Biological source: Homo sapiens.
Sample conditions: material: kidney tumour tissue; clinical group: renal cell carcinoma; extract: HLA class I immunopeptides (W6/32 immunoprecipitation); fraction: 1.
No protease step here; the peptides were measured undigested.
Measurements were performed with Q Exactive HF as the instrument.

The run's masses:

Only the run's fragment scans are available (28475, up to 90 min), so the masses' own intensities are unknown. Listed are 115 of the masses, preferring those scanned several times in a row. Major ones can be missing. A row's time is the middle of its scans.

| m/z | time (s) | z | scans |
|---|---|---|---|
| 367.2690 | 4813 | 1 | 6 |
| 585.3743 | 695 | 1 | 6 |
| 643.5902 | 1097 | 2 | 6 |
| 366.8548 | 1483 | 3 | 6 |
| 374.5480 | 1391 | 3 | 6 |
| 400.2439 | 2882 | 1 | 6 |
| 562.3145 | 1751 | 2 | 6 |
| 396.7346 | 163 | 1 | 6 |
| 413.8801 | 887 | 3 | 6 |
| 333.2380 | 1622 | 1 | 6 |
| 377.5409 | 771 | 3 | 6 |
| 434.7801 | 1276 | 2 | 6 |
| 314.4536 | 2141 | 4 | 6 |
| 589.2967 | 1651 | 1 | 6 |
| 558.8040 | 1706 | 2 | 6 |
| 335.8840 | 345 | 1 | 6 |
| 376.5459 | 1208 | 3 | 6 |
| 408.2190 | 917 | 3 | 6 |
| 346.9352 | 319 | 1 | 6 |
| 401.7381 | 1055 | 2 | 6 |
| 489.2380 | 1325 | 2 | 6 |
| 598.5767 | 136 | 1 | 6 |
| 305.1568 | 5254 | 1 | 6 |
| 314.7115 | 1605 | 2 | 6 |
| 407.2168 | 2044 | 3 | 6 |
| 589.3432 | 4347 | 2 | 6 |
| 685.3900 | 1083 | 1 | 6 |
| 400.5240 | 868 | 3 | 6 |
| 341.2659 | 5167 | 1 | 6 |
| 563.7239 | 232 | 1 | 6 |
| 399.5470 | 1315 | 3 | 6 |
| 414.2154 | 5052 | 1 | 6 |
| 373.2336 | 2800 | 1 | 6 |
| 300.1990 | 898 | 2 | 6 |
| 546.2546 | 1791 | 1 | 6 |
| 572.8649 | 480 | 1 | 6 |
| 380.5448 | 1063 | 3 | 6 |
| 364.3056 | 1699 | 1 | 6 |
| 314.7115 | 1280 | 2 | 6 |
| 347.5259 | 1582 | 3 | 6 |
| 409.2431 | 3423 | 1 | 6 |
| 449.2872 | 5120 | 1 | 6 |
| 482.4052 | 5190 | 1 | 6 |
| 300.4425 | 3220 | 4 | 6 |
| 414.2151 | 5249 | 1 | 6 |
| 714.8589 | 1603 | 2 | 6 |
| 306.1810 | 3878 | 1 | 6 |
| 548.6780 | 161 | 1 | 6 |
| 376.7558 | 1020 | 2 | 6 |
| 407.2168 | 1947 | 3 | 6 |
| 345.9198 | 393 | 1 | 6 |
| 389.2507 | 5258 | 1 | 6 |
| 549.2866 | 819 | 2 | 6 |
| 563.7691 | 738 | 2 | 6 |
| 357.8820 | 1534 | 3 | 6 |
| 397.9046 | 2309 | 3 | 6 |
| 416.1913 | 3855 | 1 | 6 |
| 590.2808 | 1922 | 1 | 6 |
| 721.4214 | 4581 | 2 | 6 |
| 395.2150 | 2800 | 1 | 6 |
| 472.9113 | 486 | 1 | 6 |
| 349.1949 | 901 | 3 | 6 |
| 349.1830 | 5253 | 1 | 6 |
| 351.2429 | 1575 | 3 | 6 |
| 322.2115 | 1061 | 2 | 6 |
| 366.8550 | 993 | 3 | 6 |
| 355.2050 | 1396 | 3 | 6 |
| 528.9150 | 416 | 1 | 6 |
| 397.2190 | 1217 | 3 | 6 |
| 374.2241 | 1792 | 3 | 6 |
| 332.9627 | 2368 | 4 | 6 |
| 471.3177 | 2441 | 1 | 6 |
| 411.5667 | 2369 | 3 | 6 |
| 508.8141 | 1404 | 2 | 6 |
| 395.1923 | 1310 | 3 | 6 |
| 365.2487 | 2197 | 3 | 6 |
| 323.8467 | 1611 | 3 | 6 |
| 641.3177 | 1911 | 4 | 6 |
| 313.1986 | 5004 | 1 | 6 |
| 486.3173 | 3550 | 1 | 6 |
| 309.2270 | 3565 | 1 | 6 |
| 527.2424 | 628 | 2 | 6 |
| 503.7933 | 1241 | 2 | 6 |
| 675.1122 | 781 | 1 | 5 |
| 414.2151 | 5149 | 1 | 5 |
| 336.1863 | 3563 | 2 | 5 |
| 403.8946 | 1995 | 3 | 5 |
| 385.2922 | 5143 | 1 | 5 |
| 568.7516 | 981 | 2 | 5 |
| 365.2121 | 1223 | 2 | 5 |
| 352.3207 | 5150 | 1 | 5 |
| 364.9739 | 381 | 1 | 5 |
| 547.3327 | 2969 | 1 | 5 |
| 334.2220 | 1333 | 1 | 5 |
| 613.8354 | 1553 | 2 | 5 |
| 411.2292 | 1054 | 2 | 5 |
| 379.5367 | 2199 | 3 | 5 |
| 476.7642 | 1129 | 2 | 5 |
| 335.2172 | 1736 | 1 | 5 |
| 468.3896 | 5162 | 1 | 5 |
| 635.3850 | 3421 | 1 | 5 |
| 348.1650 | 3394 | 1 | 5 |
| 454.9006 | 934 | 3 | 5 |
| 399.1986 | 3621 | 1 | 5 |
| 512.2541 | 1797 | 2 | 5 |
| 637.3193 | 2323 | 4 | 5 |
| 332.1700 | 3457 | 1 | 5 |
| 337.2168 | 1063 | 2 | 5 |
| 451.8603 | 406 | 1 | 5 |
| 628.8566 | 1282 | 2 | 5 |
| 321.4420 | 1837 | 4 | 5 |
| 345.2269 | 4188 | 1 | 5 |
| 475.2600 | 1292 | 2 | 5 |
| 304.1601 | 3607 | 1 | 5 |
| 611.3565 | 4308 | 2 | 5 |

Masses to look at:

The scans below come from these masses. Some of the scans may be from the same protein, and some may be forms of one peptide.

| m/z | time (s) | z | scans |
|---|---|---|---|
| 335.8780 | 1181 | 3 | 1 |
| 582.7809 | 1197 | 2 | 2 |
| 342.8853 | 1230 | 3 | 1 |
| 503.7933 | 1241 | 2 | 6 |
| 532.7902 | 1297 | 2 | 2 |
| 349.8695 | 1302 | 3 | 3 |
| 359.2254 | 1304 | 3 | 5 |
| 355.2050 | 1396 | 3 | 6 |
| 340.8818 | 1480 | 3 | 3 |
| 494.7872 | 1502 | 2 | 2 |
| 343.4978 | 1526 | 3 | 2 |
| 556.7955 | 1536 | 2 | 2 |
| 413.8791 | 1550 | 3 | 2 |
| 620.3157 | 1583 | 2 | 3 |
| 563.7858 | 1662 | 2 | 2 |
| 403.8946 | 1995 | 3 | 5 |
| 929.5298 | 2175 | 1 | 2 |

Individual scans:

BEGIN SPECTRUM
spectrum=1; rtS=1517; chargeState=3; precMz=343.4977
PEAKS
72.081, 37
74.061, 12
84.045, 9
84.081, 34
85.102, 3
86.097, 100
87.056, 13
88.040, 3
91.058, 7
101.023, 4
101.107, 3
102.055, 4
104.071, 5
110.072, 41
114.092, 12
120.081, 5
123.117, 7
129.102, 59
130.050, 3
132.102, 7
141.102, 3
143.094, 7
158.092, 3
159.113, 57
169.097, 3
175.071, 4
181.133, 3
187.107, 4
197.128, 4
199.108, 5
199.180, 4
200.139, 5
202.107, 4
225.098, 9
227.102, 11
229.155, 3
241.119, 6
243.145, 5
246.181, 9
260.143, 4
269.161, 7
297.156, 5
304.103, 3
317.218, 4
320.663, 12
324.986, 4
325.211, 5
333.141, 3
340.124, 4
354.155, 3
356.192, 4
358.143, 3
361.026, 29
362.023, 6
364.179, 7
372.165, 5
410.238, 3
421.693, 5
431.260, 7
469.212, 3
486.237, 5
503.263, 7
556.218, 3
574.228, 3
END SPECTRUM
Shortlist:
* SVDSHFSHL (confidence 0.99)
Protein: Thioredoxin-dependent peroxide reductase, mitochondrial (PRDX3, P30048)
Peaks accounted for: imm. L/I = 86.10; a2 = 159.11; imm. H = 110.07; imm. V = 72.08; y5^2 = 320.66; y1-H2O = 114.09; internal SH = 225.10; y1 = 132.10; y6^2 = 364.18; y2 = 269.16; y4 = 503.26; y7^2 = 421.69; internal SHF = 372.17; imm. F = 120.08; b2 = 187.11; y3 = 356.19; internal DSH = 340.12; imm. D = 88.04; b2-H2O = 169.10; internal SHF-H2O = 354.16

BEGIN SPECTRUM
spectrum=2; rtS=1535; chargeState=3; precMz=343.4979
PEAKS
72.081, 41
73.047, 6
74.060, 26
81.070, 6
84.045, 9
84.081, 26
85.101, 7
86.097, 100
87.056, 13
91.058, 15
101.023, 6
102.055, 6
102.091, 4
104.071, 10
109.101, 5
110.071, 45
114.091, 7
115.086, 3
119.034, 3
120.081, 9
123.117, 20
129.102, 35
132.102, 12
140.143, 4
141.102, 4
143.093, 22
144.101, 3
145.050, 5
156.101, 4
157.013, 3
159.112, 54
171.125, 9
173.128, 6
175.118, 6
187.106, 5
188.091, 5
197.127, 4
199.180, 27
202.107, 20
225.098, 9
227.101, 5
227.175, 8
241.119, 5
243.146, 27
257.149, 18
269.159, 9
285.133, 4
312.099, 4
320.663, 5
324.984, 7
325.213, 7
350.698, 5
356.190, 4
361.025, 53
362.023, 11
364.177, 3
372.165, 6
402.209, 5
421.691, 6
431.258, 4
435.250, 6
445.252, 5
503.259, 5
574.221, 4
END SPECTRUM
The same precursor as scan 1 and at about the same time. Recurring here: scan 1's b2, y1, y2, y3, y4, y5^2, y6^2 and y7^2.
Shortlist:
* SVDSHFSHL (confidence 0.99)
Protein: Thioredoxin-dependent peroxide reductase, mitochondrial (PRDX3, P30048)
Peaks accounted for: imm. L/I = 86.10; a2 = 159.11; imm. H = 110.07; imm. V = 72.08; y1 = 132.10; imm. F = 120.08; y2 = 269.16; y1-H2O = 114.09; y7^2 = 421.69; internal SHF = 372.17; y4 = 503.26; y5^2 = 320.66; b2 = 187.11; y3 = 356.19; y6^2 = 364.18

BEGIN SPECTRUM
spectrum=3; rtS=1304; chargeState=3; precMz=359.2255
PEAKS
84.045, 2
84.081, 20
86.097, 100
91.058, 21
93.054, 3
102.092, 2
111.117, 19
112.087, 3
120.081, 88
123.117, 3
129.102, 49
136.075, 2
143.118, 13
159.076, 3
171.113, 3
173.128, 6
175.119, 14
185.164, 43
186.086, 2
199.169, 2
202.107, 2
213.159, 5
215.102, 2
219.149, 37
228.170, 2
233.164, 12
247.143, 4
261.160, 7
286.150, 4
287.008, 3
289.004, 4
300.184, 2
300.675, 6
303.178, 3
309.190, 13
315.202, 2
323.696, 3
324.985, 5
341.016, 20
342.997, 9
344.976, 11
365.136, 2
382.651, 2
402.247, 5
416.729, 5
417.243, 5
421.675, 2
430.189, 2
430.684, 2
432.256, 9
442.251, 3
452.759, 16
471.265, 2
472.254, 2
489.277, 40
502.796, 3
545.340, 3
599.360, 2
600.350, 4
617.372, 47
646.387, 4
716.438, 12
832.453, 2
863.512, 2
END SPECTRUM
Shortlist:
* VIFVKSVQR (confidence 0.99)
Protein: Spliceosome RNA helicase DDX39B (DDX39B, Q13838)
Peaks accounted for: imm. L/I = 86.10; imm. F = 120.08; y5 = 617.37; a2 = 185.16; y4 = 489.28; internal FV-CO = 219.15; imm. K-NH3 = 84.08; y1 = 175.12; y5^2 = 309.19; y6 = 716.44; internal IF-CO = 233.16; y7^2 = 432.26; internal IF = 261.16; y5-NH3^2 = 300.68; y3 = 402.25; b2 = 213.16; y2-NH3 = 286.15; internal FV = 247.14; y5-NH3 = 600.35; y2 = 303.18; imm. R-NH3 = 112.09; internal VK = 228.17; y7 = 863.51; y4-H2O = 471.27; imm. Q-NH3 = 84.05; y4-NH3 = 472.25; y5-H2O^2 = 300.18; y5-H2O = 599.36; internal VKS = 315.20

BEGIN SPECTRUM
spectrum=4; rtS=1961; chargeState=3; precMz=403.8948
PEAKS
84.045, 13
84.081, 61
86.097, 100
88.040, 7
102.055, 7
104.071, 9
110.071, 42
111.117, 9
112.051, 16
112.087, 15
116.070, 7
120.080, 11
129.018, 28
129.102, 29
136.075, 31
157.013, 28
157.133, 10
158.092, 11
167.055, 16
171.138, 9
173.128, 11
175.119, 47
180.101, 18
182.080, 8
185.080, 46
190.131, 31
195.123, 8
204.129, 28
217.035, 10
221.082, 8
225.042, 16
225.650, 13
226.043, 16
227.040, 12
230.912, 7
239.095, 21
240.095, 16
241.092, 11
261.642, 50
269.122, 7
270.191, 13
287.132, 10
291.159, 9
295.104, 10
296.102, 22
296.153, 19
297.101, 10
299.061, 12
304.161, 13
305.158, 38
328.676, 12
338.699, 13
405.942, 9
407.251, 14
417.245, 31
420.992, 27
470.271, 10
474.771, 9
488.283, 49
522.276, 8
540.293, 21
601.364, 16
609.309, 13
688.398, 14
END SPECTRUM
Shortlist:
* RLHDSLAIER (confidence 0.99)
Protein: Signal peptidase complex subunit 2 (SPCS2, Q15005)
Peaks accounted for: imm. L/I = 86.10; b4^2 = 261.64; y4 = 488.28; y1 = 175.12; imm. H = 110.07; b5^2 = 305.16; y3 = 417.25; b3^2 = 204.13; b5-H2O^2 = 296.15; y5 = 601.36; imm. R-NH3 = 112.09; b3 = 407.25; y6 = 688.40; b5 = 609.31; y2 = 304.16; b2 = 270.19; imm. E-H2O = 84.05; y1-NH3 = 158.09; y2-NH3 = 287.13; y4-H2O = 470.27; b4 = 522.28; b3-H2O^2 = 195.12; imm. D = 88.04; imm. E = 102.06

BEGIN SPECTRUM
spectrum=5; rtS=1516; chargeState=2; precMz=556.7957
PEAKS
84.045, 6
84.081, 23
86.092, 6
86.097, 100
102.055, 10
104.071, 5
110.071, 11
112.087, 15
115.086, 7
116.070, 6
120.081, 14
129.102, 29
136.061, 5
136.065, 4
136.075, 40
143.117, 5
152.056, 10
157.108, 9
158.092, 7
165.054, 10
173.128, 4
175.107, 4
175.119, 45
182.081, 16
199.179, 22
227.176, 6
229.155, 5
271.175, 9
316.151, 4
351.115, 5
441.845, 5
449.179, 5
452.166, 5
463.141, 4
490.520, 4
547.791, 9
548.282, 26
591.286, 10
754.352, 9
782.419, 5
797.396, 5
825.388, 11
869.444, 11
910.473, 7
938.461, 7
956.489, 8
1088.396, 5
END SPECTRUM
Shortlist:
* RSSPYYALR (confidence 0.99)
Protein: Cartilage acidic protein 1 (CRTAC1, Q9NQ79)
Peaks accounted for: imm. L/I = 86.10; y1 = 175.12; imm. Y = 136.08; parent-NH3^2 = 548.28; imm. R-NH3 = 112.09; b7 = 825.39; y7 = 869.44; b5 = 591.29; b6 = 754.35; y2-NH3 = 271.18; y1-H2O = 157.11; parent-H2O^2 = 547.79; y8 = 956.49; a8 = 910.47; b8 = 938.46; y1-NH3 = 158.09; a7 = 797.40; y6 = 782.42

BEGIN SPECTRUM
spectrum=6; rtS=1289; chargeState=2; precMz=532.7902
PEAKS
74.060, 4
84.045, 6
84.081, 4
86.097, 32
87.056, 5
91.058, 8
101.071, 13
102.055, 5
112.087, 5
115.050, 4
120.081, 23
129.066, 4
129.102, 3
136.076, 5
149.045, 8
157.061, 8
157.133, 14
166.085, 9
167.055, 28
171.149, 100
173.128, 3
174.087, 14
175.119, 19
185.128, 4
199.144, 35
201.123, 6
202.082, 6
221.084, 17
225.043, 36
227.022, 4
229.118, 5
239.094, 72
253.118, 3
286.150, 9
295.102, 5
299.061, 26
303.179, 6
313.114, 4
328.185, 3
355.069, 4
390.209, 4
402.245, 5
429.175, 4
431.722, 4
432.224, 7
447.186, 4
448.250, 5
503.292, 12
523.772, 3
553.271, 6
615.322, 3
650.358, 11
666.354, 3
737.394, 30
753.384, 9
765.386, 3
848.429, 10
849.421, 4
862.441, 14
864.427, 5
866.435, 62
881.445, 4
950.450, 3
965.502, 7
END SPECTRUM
Shortlist:
* VVESFTVQR (confidence 0.99)
Protein: HLA class II histocompatibility antigen, DRB1 beta chain (HLA-DRB1, P01911) (or a close relative)
Peaks accounted for: a2 = 171.15; y7 = 866.44; b2 = 199.14; y6 = 737.39; imm. F = 120.08; y1 = 175.12; imm. Q = 101.07; y4 = 503.29; y5 = 650.36; y7-H2O = 848.43; y2-NH3 = 286.15; y8 = 965.50; imm. E-H2O = 84.05; internal TV = 201.12; y2 = 303.18; imm. R-NH3 = 112.09; imm. E = 102.06; internal VE = 229.12; y3 = 402.25; imm. T = 74.06; internal TV-CO = 173.13; b3 = 328.19

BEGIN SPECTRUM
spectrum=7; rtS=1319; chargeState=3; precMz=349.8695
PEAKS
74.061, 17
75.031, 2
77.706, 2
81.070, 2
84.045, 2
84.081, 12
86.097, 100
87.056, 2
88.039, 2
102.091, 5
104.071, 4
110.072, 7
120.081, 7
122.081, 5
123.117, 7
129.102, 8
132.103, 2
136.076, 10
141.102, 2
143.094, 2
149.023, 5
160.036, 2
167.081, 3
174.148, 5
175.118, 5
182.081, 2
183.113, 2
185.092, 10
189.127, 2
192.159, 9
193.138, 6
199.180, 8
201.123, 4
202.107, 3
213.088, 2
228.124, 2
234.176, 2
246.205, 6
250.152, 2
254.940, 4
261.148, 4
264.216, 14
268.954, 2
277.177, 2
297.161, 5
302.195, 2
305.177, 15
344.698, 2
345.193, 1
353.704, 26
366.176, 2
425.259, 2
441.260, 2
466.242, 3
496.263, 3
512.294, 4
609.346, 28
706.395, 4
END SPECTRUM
Shortlist:
* ILDPPSHRL (confidence 0.99)
Protein: Zinc finger FYVE domain-containing protein 9 (ZFYVE9, O95405)
Peaks accounted for: imm. L/I = 86.10; y5 = 609.35; y6^2 = 353.70; y5^2 = 305.18; internal PS = 185.09; a2 = 199.18; imm. H = 110.07; y4 = 512.29; y6 = 706.40; internal PS-H2O = 167.08; y3 = 425.26; y6-H2O^2 = 344.70; internal DP = 213.09; imm. D = 88.04; y1 = 132.10; y6-NH3^2 = 345.19

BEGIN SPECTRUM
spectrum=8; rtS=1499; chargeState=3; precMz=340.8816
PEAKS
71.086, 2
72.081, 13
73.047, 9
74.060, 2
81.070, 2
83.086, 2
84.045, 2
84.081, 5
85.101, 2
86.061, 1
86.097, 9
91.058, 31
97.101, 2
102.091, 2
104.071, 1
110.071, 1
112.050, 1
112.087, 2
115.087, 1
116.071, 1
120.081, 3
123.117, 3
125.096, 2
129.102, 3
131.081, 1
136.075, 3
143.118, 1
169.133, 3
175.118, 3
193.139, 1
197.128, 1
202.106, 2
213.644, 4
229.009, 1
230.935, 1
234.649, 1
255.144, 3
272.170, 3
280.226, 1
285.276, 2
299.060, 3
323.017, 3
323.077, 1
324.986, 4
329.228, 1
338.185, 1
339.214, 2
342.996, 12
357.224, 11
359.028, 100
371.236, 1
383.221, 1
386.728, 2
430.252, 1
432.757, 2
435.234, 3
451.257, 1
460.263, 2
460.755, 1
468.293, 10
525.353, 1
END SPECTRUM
Shortlist:
* RLSPVPVPR (confidence 0.99)
Protein: RNA-binding protein Raly (RALY, Q9UKM9)
Peaks accounted for: imm. V = 72.08; b3 = 357.22; y4 = 468.29; imm. L/I = 86.10; y1 = 175.12; y2-NH3 = 255.14; y2 = 272.17; imm. R-NH3 = 112.09; b3-H2O = 339.21; a3 = 329.23; y4^2 = 234.65; y3 = 371.24

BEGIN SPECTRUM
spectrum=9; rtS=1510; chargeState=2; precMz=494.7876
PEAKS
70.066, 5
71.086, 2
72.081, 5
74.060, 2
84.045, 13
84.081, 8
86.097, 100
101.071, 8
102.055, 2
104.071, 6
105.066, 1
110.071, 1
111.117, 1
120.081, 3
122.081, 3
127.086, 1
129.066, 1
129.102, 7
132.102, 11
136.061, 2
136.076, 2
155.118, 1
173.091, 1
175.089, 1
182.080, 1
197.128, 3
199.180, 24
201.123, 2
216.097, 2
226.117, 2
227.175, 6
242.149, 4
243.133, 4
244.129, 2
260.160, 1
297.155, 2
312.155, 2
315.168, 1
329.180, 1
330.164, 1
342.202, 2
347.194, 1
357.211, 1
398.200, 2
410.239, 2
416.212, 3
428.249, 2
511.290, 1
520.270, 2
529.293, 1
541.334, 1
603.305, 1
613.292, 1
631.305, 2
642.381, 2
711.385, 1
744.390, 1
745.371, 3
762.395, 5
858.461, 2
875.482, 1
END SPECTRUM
Shortlist:
* LLDKATSQL (confidence 0.99)
Protein: Hepatocyte growth factor-regulated tyrosine kinase substrate (HGS, O14964)
Peaks accounted for: imm. L/I = 86.10; a2 = 199.18; imm. Q-NH3 = 84.05; y1 = 132.10; imm. Q = 101.07; imm. K-NH3 = 84.08; b2 = 227.18; y7 = 762.40; y2-NH3 = 243.13; y2-H2O = 242.15; y7-NH3 = 745.37; internal DKAT = 416.21; imm. T = 74.06; internal LDKA = 428.25; internal SQ = 216.10; y8-NH3 = 858.46; internal DK = 244.13; b6 = 642.38; b3 = 342.20; internal DKA = 315.17; y3-H2O = 329.18; b5 = 541.33; y7-H2O = 744.39; y2 = 260.16; internal LDK = 357.21; y8 = 875.48; y3-NH3 = 330.16; internal AT = 173.09; y3 = 347.19

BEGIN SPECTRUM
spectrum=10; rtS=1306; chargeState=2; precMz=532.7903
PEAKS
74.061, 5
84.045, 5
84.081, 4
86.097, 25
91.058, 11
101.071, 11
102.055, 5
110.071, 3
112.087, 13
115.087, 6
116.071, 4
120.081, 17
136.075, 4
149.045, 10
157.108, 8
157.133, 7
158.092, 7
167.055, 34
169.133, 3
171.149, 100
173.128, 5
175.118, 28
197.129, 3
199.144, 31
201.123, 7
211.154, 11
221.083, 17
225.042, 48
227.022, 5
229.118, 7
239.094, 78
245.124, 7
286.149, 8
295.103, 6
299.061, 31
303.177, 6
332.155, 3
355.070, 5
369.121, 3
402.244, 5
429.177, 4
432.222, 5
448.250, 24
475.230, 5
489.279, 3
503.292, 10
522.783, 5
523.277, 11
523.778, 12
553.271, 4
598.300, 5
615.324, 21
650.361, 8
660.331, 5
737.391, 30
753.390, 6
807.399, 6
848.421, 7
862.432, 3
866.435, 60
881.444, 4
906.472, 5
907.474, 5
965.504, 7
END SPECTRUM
Same precursor as scan 6 and at about the same time. Recurring here: that scan's y1, y2, y3, y4, y5, y6, y7 and y8.
Shortlist:
* VVESFTVQR (confidence 0.99)
Protein: HLA class II histocompatibility antigen, DRB1 beta chain (HLA-DRB1, P01911) (or a close relative)
Peaks accounted for: a2 = 171.15; y7 = 866.44; b2 = 199.14; y6 = 737.39; y1 = 175.12; imm. F = 120.08; imm. R-NH3 = 112.09; imm. Q = 101.07; y4 = 503.29; y1-H2O = 157.11; y5 = 650.36; y2-NH3 = 286.15; y7-H2O = 848.42; y8 = 965.50; y1-NH3 = 158.09; y2 = 303.18; imm. E-H2O = 84.05; y3 = 402.24; imm. T = 74.06; imm. E = 102.06

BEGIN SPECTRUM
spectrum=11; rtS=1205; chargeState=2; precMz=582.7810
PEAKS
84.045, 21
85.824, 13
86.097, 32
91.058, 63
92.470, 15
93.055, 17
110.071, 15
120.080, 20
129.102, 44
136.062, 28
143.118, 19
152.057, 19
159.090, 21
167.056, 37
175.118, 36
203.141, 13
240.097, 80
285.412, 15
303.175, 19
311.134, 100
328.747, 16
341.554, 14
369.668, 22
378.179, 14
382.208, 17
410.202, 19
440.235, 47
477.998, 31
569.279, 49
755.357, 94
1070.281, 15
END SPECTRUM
Shortlist:
* [-17.0265]-QQAVWEHQR (confidence 0.99)
Protein: Arylsulfatase L (ARSL, P51690)
Peaks accounted for: b3 = 311.13; y5 = 755.36; b2 = 240.10; y4 = 569.28; y3 = 440.24; y1 = 175.12; y5-NH3^2 = 369.67; imm. W = 159.09; a1 = 84.05; b4 = 410.20; y2 = 303.18; a4 = 382.21; imm. H = 110.07; y5^2 = 378.18

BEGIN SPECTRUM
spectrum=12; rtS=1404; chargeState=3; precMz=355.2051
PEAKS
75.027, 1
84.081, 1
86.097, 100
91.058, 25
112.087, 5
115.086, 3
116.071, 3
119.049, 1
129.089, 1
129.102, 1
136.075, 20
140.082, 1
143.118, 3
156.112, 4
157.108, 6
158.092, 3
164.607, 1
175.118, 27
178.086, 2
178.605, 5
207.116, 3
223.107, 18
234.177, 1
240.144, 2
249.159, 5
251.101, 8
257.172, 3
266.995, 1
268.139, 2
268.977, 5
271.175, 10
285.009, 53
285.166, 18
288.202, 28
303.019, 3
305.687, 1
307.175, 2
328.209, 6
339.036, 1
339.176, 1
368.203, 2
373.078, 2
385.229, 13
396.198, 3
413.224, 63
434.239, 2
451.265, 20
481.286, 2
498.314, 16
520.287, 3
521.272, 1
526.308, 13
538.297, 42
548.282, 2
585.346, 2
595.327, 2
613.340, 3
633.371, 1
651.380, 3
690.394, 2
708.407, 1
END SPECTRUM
Shortlist:
* RQAGLSYIR (confidence 0.99)
Protein: ATP synthase subunit epsilon-like protein, mitochondrial (ATP5F1EP2, Q5VTU8) (or a close relative)
Peaks accounted for: imm. L/I = 86.10; b4 = 413.22; y4 = 538.30; y2 = 288.20; y1 = 175.12; y3 = 451.27; imm. Y = 136.08; internal SY-CO = 223.11; b2 = 285.17; a5 = 498.31; b5 = 526.31; a4 = 385.23; y2-NH3 = 271.18; internal SY = 251.10; y1-H2O = 157.11; a3 = 328.21; b3^2 = 178.61; imm. R-NH3 = 112.09; b4^2 = 207.12; y1-NH3 = 158.09; b4-NH3 = 396.20; y4-H2O = 520.29; b6 = 613.34; a2 = 257.17; y5 = 651.38; b6-H2O = 595.33; b6^2 = 307.18; a6 = 585.35; b2-NH3 = 268.14; y3-NH3 = 434.24; y6-H2O = 690.39; y6 = 708.41; b3-NH3 = 339.18; y4-NH3 = 521.27; y5-H2O = 633.37

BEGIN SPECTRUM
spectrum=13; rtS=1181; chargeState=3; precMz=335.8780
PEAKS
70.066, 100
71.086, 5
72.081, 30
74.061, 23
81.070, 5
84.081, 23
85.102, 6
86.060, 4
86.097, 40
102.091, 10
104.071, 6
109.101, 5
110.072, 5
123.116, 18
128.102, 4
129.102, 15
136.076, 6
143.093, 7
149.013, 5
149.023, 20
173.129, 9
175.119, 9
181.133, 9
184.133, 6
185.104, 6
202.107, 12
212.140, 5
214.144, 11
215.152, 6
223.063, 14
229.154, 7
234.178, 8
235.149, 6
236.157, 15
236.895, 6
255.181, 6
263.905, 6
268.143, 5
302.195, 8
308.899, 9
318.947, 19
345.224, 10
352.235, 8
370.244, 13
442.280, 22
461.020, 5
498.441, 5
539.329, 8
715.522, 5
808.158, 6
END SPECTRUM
Shortlist:
* KLQPPPLGR (confidence 0.99)
Protein: ETS domain-containing transcription factor ERF (ERF, P50548)
Peaks accounted for: imm. P = 70.07; imm. L/I = 86.10; imm. K-NH3 = 84.08; y4 = 442.28; b3 = 370.24; y3 = 345.22; y1 = 175.12; b3-H2O = 352.24; y5 = 539.33

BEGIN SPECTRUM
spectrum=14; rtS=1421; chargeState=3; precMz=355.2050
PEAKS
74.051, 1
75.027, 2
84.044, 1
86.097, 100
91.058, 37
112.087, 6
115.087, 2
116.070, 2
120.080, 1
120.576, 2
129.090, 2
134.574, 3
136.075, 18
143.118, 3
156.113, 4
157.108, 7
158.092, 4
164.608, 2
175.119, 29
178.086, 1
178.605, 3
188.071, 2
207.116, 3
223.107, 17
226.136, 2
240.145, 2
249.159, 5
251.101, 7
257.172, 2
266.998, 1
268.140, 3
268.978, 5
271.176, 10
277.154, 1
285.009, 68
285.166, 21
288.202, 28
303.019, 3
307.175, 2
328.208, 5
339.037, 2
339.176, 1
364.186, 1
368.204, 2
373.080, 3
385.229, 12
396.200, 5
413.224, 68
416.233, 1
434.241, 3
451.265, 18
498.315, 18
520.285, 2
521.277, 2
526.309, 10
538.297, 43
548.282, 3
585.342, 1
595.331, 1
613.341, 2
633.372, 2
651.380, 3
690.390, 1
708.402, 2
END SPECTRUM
The same precursor as scan 12 and at about the same time. Recurring here: scan 12's b6, b6^2, y1, y2, y3, y4, y5 and y6.
Shortlist:
* RQAGLSYIR (confidence 0.99)
Protein: ATP synthase subunit epsilon-like protein, mitochondrial (ATP5F1EP2, Q5VTU8) (or a close relative)
Peaks accounted for: imm. L/I = 86.10; b4 = 413.22; y4 = 538.30; y1 = 175.12; y2 = 288.20; b2 = 285.17; y3 = 451.27; a5 = 498.32; imm. Y = 136.08; internal SY-CO = 223.11; a4 = 385.23; b5 = 526.31; y2-NH3 = 271.18; y1-H2O = 157.11; internal SY = 251.10; imm. R-NH3 = 112.09; a3 = 328.21; b4-NH3 = 396.20; internal YI-CO = 249.16; y1-NH3 = 158.09; b3^2 = 178.61; y5 = 651.38; b2-NH3 = 268.14; b4^2 = 207.12; b2-NH3^2 = 134.57; y3-NH3 = 434.24; y3^2 = 226.14; b6 = 613.34; y6 = 708.40; y5-H2O = 633.37; a2 = 257.17; b6^2 = 307.18; y4-H2O = 520.29; a6 = 585.34; b6-H2O = 595.33; y6-H2O = 690.39; internal LSY = 364.19; internal YI = 277.15; b3-NH3 = 339.18; imm. Q-NH3 = 84.04

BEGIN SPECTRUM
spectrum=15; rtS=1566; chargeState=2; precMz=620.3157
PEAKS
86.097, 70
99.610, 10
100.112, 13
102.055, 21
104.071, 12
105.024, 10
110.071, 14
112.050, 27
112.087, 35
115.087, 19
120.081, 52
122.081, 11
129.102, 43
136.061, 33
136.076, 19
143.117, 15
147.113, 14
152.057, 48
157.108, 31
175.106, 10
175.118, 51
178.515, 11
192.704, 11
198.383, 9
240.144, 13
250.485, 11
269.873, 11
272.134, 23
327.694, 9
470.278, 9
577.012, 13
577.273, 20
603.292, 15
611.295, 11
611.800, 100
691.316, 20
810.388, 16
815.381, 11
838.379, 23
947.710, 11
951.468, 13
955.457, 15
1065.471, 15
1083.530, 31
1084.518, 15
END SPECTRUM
Shortlist:
* RQYENFINR (confidence 0.99)
Protein: Periplakin (PPL, O60437)
Peaks accounted for: parent-NH3^2 = 611.80; imm. L/I = 86.10; imm. F = 120.08; y1 = 175.12; imm. R-NH3 = 112.09; y1-H2O = 157.11; y8 = 1083.53; b6 = 838.38; y2-NH3 = 272.13; imm. E = 102.06; b4 = 577.27; b5 = 691.32; imm. Y = 136.08; a6 = 810.39; y7 = 955.46; b7 = 951.47

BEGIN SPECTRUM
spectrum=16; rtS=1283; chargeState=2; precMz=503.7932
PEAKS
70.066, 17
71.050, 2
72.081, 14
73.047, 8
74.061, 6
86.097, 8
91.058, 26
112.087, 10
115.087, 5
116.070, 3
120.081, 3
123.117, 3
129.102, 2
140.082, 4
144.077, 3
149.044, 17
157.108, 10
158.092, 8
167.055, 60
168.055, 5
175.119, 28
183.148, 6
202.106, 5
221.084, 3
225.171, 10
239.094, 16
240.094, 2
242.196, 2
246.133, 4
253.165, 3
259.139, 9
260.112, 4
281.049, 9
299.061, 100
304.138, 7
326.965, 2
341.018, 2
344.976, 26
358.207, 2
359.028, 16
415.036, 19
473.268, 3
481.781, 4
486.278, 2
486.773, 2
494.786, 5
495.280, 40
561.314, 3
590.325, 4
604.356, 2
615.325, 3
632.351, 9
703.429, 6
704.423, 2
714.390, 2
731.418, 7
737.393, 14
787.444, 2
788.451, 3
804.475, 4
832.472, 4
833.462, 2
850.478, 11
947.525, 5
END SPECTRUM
Shortlist:
* RIFSGAVTR (confidence 0.99)
Protein: Serine/threonine-protein phosphatase 2A regulatory subunit B'' subunit alpha (PPP2R3A, Q06190) (or a close relative)
Peaks accounted for: parent-NH3^2 = 495.28; y1 = 175.12; y7 = 737.39; imm. V = 72.08; y8 = 850.48; imm. R-NH3 = 112.09; y1-H2O = 157.11; b6 = 632.35; y2-NH3 = 259.14; imm. L/I = 86.10; y1-NH3 = 158.09; b7 = 731.42; imm. T = 74.06; a7 = 703.43; parent-H2O^2 = 494.79; a8 = 804.48; b8 = 832.47; y6 = 590.33; imm. F = 120.08; b5 = 561.31; b6-NH3 = 615.33; b2-NH3 = 253.17; b7-NH3 = 714.39; y3-NH3 = 358.21; a6 = 604.36; a2 = 242.20; b4-H2O = 486.28

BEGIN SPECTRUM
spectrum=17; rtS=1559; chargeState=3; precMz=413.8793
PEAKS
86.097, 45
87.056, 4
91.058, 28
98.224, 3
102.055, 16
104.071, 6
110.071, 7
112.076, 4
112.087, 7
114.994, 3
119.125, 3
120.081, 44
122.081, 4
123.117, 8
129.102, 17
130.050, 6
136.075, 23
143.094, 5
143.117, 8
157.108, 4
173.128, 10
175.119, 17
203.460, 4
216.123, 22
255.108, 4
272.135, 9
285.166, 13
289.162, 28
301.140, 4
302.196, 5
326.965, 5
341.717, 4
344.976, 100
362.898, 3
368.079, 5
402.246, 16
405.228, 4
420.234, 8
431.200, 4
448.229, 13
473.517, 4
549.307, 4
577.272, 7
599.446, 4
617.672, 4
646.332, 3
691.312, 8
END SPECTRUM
The same neutral mass as scan 15, at another charge and at about the same time. Recurring here: scan 15's b4, b5 and y1.
Shortlist:
* RQYENFINR (confidence 0.99)
Protein: Periplakin (PPL, O60437)
Peaks accounted for: imm. L/I = 86.10; imm. F = 120.08; y2 = 289.16; imm. Y = 136.08; y1 = 175.12; y3 = 402.25; imm. E = 102.06; b2 = 285.17; b3 = 448.23; y2-NH3 = 272.14; a3 = 420.23; b5 = 691.31; imm. R-NH3 = 112.09; b4 = 577.27; imm. N = 87.06; y4 = 549.31; y1-H2O = 157.11; b3-NH3 = 431.20; y5-NH3 = 646.33

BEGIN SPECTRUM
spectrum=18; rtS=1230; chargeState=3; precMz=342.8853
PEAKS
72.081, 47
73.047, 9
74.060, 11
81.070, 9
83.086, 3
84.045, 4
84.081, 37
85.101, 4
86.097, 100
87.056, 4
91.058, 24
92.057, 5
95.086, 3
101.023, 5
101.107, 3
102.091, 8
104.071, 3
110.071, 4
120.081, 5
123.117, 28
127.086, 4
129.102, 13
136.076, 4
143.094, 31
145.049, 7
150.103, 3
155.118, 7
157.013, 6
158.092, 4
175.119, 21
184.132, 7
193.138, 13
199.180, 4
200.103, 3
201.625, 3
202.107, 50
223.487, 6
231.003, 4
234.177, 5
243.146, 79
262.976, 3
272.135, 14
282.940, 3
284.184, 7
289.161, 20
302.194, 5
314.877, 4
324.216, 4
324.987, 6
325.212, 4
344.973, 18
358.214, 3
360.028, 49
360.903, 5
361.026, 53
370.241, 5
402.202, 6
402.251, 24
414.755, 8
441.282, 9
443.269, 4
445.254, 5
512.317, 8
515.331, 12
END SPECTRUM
Shortlist:
* KLQAALINR (confidence 0.99)
Protein: Golgin subfamily B member 1 (GOLGB1, Q14789)
Peaks accounted for: imm. L/I = 86.10; imm. K-NH3 = 84.08; y3 = 402.25; y1 = 175.12; y2 = 289.16; y2-NH3 = 272.14; y4 = 515.33; b4 = 441.28; b5 = 512.32; b3 = 370.24; imm. Q-NH3 = 84.05; y1-NH3 = 158.09; imm. N = 87.06; y3^2 = 201.63; a1 = 101.11

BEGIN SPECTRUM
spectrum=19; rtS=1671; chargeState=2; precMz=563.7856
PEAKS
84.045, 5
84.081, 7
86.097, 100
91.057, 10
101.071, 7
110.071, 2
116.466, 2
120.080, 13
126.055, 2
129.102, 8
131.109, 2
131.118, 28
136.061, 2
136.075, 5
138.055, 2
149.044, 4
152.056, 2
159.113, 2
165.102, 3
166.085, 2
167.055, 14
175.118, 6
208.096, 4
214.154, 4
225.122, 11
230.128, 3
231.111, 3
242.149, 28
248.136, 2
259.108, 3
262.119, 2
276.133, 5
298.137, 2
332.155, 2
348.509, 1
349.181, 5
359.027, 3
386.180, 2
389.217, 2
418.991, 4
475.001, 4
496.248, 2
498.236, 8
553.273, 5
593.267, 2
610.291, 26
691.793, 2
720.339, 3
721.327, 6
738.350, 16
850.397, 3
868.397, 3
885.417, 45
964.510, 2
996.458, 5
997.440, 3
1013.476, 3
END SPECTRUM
Shortlist:
* IQFQGGFSSR (confidence 0.99)
Protein: Nuclear receptor 2C2-associated protein (NR2C2AP, Q86WQ0)
Peaks accounted for: imm. L/I = 86.10; y8 = 885.42; b2 = 242.15; y6 = 610.29; y7 = 738.35; imm. F = 120.08; b2-NH3 = 225.12; y9-H2O^2 = 498.24; imm. Q = 101.07; y1 = 175.12; y7-NH3 = 721.33; internal QF = 276.13; y3 = 349.18; y9-NH3 = 996.46; y5 = 553.27; imm. Q-NH3 = 84.05; a2 = 214.15; y9 = 1013.48; y8-NH3 = 868.40; y7-H2O = 720.34; y4 = 496.25; internal QF-CO = 248.14; internal GGF = 262.12; b3 = 389.22; y3-NH3 = 332.16; y6-NH3 = 593.27

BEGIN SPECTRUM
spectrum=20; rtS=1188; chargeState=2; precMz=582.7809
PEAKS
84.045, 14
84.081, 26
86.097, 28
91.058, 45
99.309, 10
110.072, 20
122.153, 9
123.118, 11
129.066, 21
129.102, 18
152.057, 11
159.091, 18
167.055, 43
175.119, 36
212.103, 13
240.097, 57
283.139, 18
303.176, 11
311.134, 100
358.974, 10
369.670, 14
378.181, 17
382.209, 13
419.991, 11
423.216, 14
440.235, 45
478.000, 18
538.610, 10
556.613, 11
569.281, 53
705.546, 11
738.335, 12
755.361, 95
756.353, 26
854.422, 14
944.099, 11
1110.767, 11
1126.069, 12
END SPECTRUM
The same precursor as scan 11 and at about the same time. Shared peaks include that scan's b2, b3, y1, y2, y3, y4, y5 and y5^2.
Shortlist:
* [-17.0265]-QQAVWEHQR (confidence 0.99)
Protein: Arylsulfatase L (ARSL, P51690)
Peaks accounted for: b3 = 311.13; y5 = 755.36; b2 = 240.10; y4 = 569.28; y3 = 440.24; y1 = 175.12; imm. H = 110.07; imm. W = 159.09; a3 = 283.14; y5^2 = 378.18; y6 = 854.42; y5-NH3^2 = 369.67; a1 = 84.05; a2 = 212.10; y5-NH3 = 738.34; y2 = 303.18

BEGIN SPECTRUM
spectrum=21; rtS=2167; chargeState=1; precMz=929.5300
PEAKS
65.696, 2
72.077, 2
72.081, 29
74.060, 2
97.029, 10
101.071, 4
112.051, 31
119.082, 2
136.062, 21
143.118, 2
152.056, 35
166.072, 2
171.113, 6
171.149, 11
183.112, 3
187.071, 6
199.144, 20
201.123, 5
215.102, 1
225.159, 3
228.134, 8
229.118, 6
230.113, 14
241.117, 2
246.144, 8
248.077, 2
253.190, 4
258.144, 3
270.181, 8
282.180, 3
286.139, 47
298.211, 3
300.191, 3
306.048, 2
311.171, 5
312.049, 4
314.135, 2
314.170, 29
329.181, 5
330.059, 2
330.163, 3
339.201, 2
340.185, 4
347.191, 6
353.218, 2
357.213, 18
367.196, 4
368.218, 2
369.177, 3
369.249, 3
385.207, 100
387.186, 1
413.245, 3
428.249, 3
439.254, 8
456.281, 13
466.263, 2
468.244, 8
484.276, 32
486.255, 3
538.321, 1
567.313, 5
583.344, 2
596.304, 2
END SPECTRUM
Shortlist:
* VVDAVVTQV (confidence 0.98)
Protein: DNA-directed RNA polymerase II subunit RPB7 (POLR2G, P62487)
Peaks accounted for: b4 = 385.21; internal VDA = 286.14; b5 = 484.28; b3 = 314.17; imm. V = 72.08; b2 = 199.14; a4 = 357.21; internal TQ = 230.11; a5 = 456.28; a2 = 171.15; y2 = 246.14; internal AVV = 270.18; y2-H2O = 228.13; internal DA = 187.07; y3 = 347.19; internal AV = 171.11; internal VT = 201.12; y3-H2O = 329.18; imm. Q = 101.07; b4-H2O = 367.20; y4-H2O = 428.25; internal VVT-H2O = 282.18; internal VT-H2O = 183.11; internal VVT = 300.19; imm. T = 74.06; b6 = 583.34; internal AV-CO = 143.12; b5-H2O = 466.26; internal VD = 215.10

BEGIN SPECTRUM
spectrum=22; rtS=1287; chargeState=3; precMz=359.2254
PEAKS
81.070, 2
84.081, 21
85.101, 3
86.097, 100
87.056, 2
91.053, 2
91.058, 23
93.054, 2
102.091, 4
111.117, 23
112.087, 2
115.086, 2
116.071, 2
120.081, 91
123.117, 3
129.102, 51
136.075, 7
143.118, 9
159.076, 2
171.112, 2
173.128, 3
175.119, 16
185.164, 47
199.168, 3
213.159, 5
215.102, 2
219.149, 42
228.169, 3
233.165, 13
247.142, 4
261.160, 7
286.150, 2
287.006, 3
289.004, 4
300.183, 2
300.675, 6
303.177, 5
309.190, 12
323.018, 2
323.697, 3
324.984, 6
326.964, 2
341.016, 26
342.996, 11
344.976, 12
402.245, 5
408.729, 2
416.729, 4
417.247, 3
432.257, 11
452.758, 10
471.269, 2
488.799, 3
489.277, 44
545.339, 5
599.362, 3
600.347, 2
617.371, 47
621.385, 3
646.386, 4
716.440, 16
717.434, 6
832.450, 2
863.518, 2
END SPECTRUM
The same precursor as scan 3 and at about the same time. Shared peaks include scan 3's y1, y2, y3, y4, y5, y5^2, y6 and y7^2.
Shortlist:
* VIFVKSVQR (confidence 0.99)
Protein: Spliceosome RNA helicase DDX39B (DDX39B, Q13838)
Peaks accounted for: imm. L/I = 86.10; imm. F = 120.08; y5 = 617.37; a2 = 185.16; y4 = 489.28; internal FV-CO = 219.15; imm. K-NH3 = 84.08; y6 = 716.44; y1 = 175.12; internal IF-CO = 233.17; y5^2 = 309.19; y7^2 = 432.26; internal IF = 261.16; y5-NH3^2 = 300.68; b2 = 213.16; y3 = 402.25; y2 = 303.18; internal FV = 247.14; y8^2 = 488.80; internal VK = 228.17; y5-H2O = 599.36; y2-NH3 = 286.15; imm. R-NH3 = 112.09; y5-NH3 = 600.35; y4-H2O = 471.27; y5-H2O^2 = 300.18

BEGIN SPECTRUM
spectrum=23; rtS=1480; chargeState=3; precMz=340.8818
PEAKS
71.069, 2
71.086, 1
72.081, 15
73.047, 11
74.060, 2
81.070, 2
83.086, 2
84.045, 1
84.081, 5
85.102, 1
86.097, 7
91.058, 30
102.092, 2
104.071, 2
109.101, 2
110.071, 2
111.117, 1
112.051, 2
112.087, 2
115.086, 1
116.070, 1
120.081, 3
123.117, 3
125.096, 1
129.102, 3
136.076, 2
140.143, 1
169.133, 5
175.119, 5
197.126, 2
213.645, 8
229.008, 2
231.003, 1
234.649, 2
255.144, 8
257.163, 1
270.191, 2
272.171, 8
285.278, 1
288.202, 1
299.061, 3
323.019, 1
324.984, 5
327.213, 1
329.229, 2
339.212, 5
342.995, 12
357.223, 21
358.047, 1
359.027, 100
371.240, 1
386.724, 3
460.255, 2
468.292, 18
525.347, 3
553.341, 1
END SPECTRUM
The same precursor as scan 8 and at about the same time. Shared peaks include that scan's b3, y1, y2, y3, y4 and y4^2.
Shortlist:
* RLSPVPVPR (confidence 0.99)
Protein: RNA-binding protein Raly (RALY, Q9UKM9)
Peaks accounted for: b3 = 357.22; y4 = 468.29; imm. V = 72.08; y2 = 272.17; y2-NH3 = 255.14; imm. L/I = 86.10; b3-H2O = 339.21; y1 = 175.12; a5 = 525.35; y4^2 = 234.65; imm. R-NH3 = 112.09; a3 = 329.23; b2 = 270.19; b5 = 553.34; y3 = 371.24

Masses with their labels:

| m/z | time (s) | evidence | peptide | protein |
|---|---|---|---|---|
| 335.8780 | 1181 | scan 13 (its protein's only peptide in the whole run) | KLQPPPLGR | ERF (rests on one peptide) |
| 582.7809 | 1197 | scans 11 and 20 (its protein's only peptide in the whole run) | [-17.0265]-QQAVWEHQR | ARSL (rests on one peptide) |
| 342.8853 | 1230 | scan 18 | KLQAALINR | GOLGB1 |
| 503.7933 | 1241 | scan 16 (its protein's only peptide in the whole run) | RIFSGAVTR | PPP2R3A (or a close relative) (rests on one peptide) |
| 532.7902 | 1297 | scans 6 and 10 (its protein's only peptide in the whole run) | VVESFTVQR | HLA-DRB1 (or a close relative) (rests on one peptide) |
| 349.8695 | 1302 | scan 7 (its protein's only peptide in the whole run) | ILDPPSHRL | ZFYVE9 (rests on one peptide) |
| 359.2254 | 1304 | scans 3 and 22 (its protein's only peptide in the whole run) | VIFVKSVQR | DDX39B (rests on one peptide) |
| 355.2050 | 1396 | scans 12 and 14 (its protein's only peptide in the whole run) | RQAGLSYIR | ATP5F1EP2 (or a close relative) (rests on one peptide) |
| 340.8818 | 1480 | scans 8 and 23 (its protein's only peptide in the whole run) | RLSPVPVPR | RALY (rests on one peptide) |
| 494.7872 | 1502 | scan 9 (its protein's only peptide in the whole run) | LLDKATSQL | HGS (rests on one peptide) |
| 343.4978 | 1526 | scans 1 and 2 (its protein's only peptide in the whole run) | SVDSHFSHL | PRDX3 (rests on one peptide) |
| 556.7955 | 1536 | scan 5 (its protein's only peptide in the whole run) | RSSPYYALR | CRTAC1 (rests on one peptide) |
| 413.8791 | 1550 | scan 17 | RQYENFINR | PPL |
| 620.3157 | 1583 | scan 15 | RQYENFINR | PPL |
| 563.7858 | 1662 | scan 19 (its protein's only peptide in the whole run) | IQFQGGFSSR | NR2C2AP (rests on one peptide) |
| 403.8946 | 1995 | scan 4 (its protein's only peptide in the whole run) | RLHDSLAIER | SPCS2 (rests on one peptide) |
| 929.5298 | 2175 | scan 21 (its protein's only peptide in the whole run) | VVDAVVTQV | POLR2G (rests on one peptide) |